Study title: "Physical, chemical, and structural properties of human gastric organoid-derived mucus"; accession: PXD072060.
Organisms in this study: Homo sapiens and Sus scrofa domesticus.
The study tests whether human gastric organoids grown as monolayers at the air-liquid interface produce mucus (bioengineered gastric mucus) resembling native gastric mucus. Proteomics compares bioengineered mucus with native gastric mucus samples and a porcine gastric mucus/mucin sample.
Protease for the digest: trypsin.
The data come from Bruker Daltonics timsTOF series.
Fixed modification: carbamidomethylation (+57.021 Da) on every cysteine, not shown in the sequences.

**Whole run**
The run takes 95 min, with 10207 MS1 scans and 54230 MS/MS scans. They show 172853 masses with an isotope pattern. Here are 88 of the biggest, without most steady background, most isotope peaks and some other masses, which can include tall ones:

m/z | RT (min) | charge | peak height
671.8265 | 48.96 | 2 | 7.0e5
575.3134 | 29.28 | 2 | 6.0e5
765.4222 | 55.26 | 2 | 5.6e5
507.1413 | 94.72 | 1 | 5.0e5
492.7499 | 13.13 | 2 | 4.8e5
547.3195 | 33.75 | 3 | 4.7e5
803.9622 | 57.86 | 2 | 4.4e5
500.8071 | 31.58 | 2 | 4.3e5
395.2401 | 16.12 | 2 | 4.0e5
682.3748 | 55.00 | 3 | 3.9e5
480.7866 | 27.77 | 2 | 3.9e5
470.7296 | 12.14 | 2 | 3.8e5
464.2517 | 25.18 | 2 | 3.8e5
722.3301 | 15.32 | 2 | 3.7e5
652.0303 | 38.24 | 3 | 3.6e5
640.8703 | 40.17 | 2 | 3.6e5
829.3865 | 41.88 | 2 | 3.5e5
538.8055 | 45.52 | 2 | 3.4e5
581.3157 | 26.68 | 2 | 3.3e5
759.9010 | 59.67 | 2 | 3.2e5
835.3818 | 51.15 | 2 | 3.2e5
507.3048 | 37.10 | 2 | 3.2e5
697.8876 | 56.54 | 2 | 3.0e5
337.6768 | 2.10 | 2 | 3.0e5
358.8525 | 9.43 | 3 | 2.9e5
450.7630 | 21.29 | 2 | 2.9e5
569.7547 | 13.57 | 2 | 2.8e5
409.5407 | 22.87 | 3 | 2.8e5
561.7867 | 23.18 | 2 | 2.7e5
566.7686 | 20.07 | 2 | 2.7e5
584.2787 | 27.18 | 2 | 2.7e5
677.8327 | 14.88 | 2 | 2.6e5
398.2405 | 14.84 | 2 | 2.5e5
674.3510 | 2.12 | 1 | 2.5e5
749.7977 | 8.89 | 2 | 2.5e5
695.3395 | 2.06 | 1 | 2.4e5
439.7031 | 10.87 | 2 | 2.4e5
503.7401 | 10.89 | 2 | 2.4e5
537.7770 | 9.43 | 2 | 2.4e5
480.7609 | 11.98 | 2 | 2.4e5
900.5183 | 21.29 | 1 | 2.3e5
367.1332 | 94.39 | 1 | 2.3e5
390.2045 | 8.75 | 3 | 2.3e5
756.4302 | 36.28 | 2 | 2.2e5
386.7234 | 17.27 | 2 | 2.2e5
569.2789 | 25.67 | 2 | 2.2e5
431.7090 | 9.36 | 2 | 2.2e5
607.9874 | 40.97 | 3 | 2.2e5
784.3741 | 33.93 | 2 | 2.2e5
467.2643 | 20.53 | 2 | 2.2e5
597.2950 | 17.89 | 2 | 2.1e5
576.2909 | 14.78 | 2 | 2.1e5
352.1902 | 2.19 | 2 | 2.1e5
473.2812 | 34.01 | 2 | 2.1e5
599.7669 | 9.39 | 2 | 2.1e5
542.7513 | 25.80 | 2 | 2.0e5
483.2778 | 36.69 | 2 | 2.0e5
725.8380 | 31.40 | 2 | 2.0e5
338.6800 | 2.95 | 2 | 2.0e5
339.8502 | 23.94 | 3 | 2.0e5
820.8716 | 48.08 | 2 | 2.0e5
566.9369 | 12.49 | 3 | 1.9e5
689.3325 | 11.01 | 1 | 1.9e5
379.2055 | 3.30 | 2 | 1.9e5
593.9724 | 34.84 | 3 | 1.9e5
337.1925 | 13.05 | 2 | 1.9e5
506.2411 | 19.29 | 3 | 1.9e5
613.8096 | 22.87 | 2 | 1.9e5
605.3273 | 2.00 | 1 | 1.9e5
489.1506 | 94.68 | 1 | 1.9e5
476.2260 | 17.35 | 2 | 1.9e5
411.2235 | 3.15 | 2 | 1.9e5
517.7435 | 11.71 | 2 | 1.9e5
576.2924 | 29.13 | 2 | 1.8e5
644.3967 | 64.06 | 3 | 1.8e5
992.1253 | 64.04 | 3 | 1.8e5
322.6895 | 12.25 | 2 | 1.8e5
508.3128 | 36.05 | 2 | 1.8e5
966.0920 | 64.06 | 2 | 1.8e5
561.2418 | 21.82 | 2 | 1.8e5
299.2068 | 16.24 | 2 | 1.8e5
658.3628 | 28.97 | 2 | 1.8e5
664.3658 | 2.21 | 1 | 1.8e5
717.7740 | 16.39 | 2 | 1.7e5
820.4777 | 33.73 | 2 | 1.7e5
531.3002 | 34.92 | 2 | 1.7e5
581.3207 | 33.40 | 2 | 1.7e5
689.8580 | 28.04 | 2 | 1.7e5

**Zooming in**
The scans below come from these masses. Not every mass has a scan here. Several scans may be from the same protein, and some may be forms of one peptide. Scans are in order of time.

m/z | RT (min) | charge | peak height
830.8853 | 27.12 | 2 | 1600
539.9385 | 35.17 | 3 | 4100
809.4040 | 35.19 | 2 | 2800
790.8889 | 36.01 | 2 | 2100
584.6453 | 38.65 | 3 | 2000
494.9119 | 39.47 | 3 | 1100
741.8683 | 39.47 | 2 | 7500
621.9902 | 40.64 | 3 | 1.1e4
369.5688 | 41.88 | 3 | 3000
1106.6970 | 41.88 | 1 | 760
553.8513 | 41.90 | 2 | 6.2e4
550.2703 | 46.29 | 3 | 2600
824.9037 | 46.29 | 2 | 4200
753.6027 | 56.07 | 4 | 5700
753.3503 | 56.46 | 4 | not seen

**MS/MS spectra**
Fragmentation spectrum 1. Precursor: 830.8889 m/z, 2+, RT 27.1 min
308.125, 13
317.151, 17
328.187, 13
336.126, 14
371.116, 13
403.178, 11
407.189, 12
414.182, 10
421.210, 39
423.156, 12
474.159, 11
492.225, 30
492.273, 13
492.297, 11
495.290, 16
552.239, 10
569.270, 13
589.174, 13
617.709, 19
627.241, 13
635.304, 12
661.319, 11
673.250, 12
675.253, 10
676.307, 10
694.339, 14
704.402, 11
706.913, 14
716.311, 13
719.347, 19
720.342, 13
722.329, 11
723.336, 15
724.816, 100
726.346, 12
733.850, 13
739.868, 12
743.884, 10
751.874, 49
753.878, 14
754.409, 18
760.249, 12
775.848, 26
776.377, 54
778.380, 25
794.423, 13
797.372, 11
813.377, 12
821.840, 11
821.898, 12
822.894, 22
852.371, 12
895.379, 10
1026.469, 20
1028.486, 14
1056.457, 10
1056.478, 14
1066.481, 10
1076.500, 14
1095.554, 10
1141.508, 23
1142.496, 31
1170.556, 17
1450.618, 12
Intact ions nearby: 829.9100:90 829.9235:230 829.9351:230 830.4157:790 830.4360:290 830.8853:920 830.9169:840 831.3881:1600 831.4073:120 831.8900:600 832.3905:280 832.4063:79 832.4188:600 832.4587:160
Fragment annotation: 492.225 = y4+, 719.347 = y6+ +NI, 776.377 = y7+ +G, 1026.469 = y9+ +SY, 1141.508 = y10+ +D, 724.816 = y13++ +SGY, 635.304 = b6+, 722.329 = b7+ +S, 1056.457 = b10+ +YGN, 694.339 = a7+, 308.125 = SGY internal
Peptide: LVSGYDSYGNICGQK, confident

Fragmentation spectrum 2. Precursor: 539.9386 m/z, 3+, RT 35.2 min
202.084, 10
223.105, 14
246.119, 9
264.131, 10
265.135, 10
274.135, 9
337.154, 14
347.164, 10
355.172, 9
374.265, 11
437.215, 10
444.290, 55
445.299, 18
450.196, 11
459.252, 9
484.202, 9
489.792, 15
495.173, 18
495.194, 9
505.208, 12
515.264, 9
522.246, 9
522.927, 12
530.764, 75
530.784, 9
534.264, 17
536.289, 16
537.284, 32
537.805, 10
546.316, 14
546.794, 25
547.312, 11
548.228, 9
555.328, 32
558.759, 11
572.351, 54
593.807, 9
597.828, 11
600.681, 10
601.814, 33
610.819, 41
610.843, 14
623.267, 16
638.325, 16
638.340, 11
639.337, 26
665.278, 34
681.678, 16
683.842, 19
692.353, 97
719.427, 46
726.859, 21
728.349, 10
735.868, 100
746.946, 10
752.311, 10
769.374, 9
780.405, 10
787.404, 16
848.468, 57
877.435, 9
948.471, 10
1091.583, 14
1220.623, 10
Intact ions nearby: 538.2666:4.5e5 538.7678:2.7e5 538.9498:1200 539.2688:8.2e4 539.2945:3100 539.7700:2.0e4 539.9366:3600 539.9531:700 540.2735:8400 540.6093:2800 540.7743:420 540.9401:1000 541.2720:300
Fragment annotation: 444.290 = y4+, 572.351 = y5+ +Q, 719.427 = y6+ +F, 848.468 = y7+ +E, 1091.583 = y9+ +DK, 1220.623 = y10+ +E, 610.819 = y10++, 692.353 = y11++ +Y, 735.868 = y12++ +S, 450.196 = b7++, 623.267 = b10++ +FQA, 555.328 = y5-NH3+, 537.284 = y9-H2O++, 601.814 = y10-H2O++, 683.842 = y11-NH3++, 726.859 = y12-H2O++, 752.311 = b6-H2O+, 534.264 = precursor-NH3+++, 495.173 = SYED internal
Peptide: FSYEDKEFQAVVR, confident

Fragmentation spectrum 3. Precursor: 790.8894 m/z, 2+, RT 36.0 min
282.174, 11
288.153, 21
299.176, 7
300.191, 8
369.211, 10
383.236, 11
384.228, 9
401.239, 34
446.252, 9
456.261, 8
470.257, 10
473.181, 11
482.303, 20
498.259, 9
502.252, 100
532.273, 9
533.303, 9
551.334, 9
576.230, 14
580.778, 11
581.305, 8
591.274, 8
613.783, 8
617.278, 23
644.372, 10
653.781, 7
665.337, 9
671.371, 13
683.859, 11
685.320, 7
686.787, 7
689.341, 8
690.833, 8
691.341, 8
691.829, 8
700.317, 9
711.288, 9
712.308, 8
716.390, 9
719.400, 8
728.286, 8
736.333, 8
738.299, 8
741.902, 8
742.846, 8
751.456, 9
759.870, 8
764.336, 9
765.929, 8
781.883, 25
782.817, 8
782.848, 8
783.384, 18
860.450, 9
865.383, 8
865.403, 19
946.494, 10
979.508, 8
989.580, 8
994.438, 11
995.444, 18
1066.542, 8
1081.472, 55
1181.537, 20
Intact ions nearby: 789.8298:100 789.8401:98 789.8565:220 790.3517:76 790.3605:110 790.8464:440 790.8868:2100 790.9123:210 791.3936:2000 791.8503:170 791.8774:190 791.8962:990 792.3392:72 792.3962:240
Fragment annotation: 502.252 = y4+, 617.278 = y5+ +D, 764.336 = y6+ +F, 865.403 = y7+ +T, 994.438 = y8+ +E, 1081.472 = y9+ +S, 690.833 = y12++ +VTV, 300.191 = b3+ +ISV, 401.239 = b4+ +T, 716.390 = b7+ +VSE, 383.236 = b4-H2O+, 482.303 = b5-H2O+, 946.494 = b9-H2O+, 781.883 = precursor-H2O++, 288.153 = SVT internal
Peptide: ISVTVSETFDPEEK, confident

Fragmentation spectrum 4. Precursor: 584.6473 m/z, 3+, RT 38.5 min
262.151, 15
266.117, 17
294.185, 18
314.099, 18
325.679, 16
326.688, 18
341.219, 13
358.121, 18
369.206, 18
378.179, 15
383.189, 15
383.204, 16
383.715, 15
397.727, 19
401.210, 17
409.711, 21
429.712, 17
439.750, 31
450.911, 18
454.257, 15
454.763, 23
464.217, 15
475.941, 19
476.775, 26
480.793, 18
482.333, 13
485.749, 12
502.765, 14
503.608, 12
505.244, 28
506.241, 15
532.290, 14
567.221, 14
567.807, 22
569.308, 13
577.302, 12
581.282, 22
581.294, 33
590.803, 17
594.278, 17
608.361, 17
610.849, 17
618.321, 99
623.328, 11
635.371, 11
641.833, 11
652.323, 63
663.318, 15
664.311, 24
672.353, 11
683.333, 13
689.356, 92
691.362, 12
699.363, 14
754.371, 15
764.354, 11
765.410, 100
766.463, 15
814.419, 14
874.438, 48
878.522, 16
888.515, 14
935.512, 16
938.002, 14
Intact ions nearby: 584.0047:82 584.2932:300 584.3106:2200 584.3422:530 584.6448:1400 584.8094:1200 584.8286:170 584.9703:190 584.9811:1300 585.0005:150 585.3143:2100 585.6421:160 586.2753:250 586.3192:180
Fragment annotation: 262.151 = y2+ +SR, 618.321 = y5+ +LQD, 689.356 = y6+ +A, 874.438 = y8+ +GQ, 581.282 = b5+, 652.323 = b6+ +A, 765.410 = b7+ +L, 383.204 = b7++, 439.750 = b8++ +L, 935.512 = b9+ +G, 532.290 = b10++ +Q, 567.807 = b11++ +A, 485.749 = y9-NH3++
Peptide: LMHQAALLGQALQDSR, confident

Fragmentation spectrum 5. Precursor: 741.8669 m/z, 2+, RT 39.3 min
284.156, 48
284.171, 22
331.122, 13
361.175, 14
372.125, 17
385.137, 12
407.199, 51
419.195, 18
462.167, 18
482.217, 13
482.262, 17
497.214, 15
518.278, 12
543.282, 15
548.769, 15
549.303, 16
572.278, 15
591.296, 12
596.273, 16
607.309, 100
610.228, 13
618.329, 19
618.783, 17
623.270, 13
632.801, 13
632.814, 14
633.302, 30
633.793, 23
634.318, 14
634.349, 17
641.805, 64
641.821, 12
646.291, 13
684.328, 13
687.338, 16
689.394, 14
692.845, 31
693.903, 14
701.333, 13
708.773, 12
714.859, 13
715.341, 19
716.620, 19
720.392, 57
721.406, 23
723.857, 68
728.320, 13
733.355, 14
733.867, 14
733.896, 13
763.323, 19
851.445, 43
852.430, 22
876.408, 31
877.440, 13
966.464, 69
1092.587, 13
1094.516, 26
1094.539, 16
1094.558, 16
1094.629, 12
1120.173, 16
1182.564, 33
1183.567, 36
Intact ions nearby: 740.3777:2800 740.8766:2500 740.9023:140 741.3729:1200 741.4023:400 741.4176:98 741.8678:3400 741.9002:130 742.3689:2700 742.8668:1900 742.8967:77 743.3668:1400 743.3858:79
Fragment annotation: 407.199 = y3+ +MEK, 607.309 = y5+ +SI, 720.392 = y6+ +L, 851.445 = y7+ +M, 966.464 = y8+ +D, 1094.516 = y9+ +Q, 641.805 = y11++ +TS, 763.323 = b7+, 876.408 = b8+ +L, 632.801 = y11-H2O++, 633.302 = y11-NH3++, 284.156 = b3-H2O+, 733.355 = precursor-NH3++, 331.122 = SQD internal, 462.167 = SQDM internal
Peptide: VTTSQDMLSIMEK, confident

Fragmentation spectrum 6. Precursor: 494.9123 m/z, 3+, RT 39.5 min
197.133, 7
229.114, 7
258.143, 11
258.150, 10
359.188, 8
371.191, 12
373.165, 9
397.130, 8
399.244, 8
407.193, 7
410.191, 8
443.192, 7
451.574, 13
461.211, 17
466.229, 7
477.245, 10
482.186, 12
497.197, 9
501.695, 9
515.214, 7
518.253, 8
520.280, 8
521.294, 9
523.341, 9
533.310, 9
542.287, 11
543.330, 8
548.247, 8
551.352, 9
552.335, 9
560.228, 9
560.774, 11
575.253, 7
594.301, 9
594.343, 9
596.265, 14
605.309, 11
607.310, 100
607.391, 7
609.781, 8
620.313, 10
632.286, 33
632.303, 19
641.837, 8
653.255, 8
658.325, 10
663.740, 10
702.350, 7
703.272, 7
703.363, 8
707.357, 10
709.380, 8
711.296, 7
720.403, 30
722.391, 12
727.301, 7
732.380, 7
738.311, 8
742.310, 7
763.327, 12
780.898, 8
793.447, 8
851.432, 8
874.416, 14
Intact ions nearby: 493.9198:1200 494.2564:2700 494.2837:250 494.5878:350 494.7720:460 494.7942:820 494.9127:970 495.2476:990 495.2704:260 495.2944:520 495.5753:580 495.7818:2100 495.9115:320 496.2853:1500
The same neutral mass as scan 5, in a different charge state and at about the same time. Shared peaks include scan 5's b7+, y3+, y5+ and y7+.
Fragment annotation: 407.193 = y3+ +MEK, 520.280 = y4+ +I, 607.310 = y5+ +S, 851.432 = y7+ +ML, 632.286 = b6+, 763.327 = b7+ +M, 258.143 = y2-H2O+, 703.363 = y6-NH3+, 371.191 = b4-H2O+
Peptide: VTTSQDMLSIMEK, fairly confident

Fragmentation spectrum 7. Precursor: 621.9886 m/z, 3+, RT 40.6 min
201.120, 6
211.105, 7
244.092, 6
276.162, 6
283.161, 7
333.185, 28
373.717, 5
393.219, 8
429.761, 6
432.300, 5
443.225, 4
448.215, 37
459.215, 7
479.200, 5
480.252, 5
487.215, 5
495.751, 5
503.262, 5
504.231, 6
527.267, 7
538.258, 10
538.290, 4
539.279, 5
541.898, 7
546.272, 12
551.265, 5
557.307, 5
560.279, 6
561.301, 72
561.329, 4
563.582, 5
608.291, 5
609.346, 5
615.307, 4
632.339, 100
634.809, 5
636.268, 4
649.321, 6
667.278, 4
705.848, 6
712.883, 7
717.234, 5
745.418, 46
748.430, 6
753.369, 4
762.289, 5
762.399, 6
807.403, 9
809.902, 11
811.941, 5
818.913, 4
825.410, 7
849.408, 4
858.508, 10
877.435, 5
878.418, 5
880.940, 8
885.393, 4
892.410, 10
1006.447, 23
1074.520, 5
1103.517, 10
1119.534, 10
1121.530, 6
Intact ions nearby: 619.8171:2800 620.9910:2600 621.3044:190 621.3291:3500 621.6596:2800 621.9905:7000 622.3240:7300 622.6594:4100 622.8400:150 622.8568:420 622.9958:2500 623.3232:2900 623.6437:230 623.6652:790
Fragment annotation: 745.418 = y7+, 858.508 = y8+ +I, 429.761 = y8++, 892.410 = b9+, 1006.447 = b10+ +N, 1119.534 = b11+ +I
Peptide: M(+15.99)PSTTAISSNISSPVTVR, tentative

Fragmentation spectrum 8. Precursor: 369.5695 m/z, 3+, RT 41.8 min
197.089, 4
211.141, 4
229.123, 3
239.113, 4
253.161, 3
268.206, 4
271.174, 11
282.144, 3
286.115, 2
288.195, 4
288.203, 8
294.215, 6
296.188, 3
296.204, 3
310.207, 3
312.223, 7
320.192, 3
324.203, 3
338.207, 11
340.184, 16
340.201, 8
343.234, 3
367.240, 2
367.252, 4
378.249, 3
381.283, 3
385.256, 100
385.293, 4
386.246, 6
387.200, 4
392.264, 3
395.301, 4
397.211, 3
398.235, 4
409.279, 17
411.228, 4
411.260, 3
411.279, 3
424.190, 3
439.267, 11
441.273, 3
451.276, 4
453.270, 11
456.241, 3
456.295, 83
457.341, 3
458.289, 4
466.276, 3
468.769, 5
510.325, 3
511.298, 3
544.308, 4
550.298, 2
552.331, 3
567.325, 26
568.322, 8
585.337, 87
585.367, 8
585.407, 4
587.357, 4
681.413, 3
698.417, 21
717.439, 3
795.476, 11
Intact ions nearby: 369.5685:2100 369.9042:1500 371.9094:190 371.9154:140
Fragment annotation: 288.203 = y2+ +IR, 385.256 = y3+ +P, 456.295 = y4+ +A, 585.337 = y5+ +E, 698.417 = y6+ +I, 795.476 = y7+ +P, 398.235 = y7++, 312.223 = b3+ +VVL, 409.279 = b4+ +P, 271.174 = y2-NH3+, 439.267 = y4-NH3+, 567.325 = y5-H2O+, 294.215 = b3-H2O+, 340.184 = PIE internal, 453.270 = LPIE internal
Peptide: VVLPIEAPIR, confident

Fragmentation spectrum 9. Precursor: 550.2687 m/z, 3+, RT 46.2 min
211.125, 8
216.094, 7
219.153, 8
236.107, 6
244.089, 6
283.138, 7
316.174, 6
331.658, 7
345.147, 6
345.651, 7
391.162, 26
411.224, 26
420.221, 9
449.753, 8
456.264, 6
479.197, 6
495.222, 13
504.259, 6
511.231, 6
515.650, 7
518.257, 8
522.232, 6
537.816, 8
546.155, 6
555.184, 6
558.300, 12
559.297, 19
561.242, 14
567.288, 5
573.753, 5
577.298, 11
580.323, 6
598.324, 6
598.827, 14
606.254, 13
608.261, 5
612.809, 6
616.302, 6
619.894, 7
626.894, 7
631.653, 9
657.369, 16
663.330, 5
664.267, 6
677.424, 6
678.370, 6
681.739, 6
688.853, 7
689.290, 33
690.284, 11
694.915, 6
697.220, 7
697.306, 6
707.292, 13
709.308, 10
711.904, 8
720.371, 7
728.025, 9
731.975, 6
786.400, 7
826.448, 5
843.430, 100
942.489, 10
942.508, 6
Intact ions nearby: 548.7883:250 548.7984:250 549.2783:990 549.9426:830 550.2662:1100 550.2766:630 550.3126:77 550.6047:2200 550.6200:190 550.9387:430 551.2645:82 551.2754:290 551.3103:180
Fragment annotation: 411.224 = y3+ +YTK, 558.300 = y4+ +F, 657.369 = y5+ +V, 786.400 = y6+ +E, 843.430 = y7+ +G, 942.489 = y8+ +V, 244.089 = b2+ +NE, 391.162 = b3+ +F, 606.254 = b5+ +SQ, 707.292 = b6+ +T, 577.298 = y10-H2O++, 689.290 = b6-H2O+, 690.284 = b6-NH3+, 216.094 = a2+
Peptide: NEFSQTVGEVFYTK, confident

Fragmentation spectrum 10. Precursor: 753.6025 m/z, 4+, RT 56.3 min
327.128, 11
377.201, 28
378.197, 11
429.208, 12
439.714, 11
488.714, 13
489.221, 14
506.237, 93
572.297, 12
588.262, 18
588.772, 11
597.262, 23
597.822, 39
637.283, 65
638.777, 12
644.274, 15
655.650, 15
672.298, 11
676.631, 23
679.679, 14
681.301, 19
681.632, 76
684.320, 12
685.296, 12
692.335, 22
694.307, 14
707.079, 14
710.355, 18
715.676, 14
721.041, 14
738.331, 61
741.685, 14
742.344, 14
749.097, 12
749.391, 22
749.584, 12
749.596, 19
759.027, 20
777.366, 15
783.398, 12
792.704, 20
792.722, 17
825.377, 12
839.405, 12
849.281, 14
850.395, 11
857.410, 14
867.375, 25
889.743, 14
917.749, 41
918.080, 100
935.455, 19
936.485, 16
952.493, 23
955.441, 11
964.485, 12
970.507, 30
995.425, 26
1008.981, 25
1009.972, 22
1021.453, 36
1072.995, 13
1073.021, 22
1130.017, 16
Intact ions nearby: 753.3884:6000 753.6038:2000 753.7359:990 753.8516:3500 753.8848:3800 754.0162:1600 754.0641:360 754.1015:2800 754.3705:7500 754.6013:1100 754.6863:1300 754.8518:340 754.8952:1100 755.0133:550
Fragment annotation: 377.201 = y3+ +AMR, 506.237 = y4+ +E, 637.283 = y5+ +M, 738.331 = y6+ +T, 867.375 = y7+ +E, 995.425 = y8+ +Q, 1021.453 = y17++, 681.301 = y17+++, 850.395 = y22+++, 917.749 = y24+++ +SN(+0.98), 955.441 = y25+++ +L, 857.410 = b8+, 429.208 = b8++, 970.507 = b9+ +I, 935.455 = b17++, 1008.981 = b18++ +F, 715.676 = b19+++ +Q, 489.221 = y4-NH3+, 839.405 = b8-H2O+, 952.493 = b9-H2O+, 749.097 = precursor-H2O++++, 918.080 = y24+++ M+1
Peptide: FLSN(+0.98)GHVTIPGQQDKDMFQETMEAMR, fairly confident

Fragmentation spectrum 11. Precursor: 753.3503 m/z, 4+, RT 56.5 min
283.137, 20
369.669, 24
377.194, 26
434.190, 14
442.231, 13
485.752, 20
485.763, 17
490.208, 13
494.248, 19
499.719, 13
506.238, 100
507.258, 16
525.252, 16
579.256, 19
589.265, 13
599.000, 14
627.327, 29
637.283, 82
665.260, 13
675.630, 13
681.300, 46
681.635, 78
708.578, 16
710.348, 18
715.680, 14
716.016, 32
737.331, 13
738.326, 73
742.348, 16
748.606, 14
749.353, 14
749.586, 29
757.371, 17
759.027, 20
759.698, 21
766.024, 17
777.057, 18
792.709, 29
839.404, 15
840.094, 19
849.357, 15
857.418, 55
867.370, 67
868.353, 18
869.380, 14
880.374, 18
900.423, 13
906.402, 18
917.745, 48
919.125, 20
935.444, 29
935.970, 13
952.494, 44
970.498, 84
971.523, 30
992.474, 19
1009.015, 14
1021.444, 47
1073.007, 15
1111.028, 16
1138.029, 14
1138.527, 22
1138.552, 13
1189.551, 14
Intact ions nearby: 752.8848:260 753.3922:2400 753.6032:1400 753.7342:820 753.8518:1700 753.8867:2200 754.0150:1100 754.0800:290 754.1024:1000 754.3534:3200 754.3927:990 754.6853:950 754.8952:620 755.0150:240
Against scan 10, the neutral mass is about 1.01 Da lighter. The peaks in common include scan 10's y3+, y4+, y5+, y6+, y7+, y17++ and y17+++.
Fragment annotation: 377.194 = y3+ +AMR, 506.238 = y4+ +E, 637.283 = y5+ +M, 738.326 = y6+ +T, 369.669 = y6++, 867.370 = y7+ +E, 434.190 = y7++, 880.374 = y14++, 1021.444 = y17++ +PGQ, 681.300 = y17+++, 849.357 = y7-H2O+, 839.404 = b8-NH3+, 952.494 = b9-NH3+, 681.635 = y17+++ M+1
Peptide: FLSNGHVTIPGQQDKDMFQETMEAMR, fairly confident

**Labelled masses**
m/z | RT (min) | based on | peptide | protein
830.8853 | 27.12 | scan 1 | LVSGYDSYGNICGQK | SLC44A1
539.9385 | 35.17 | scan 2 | FSYEDKEFQAVVR | CYP2S1
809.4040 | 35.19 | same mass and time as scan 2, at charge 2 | FSYEDKEFQAVVR | CYP2S1
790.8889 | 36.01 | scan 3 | ISVTVSETFDPEEK | MUC13
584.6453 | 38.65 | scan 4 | LMHQAALLGQALQDSR | TXNRD1
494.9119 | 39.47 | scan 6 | VTTSQDMLSIMEK | SERPING1
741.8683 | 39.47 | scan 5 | VTTSQDMLSIMEK | SERPING1
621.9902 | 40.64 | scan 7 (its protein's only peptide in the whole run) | M(+15.99)PSTTAISSNISSPVTVR (uncertain) | SLAIN1, if the peptide is right (rests on one peptide)
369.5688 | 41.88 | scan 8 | VVLPIEAPIR | MT-CO2
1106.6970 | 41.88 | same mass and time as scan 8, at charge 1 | VVLPIEAPIR | MT-CO2
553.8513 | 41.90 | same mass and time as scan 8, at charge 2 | VVLPIEAPIR | MT-CO2
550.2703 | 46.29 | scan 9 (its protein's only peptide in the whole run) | NEFSQTVGEVFYTK | SLC44A4 (rests on one peptide)
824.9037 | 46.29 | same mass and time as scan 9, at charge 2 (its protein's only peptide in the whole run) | NEFSQTVGEVFYTK | SLC44A4 (rests on one peptide)
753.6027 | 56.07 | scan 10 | FLSN(+0.98)GHVTIPGQQDKDMFQETMEAMR | MYH9
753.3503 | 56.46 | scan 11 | FLSNGHVTIPGQQDKDMFQETMEAMR | MYH9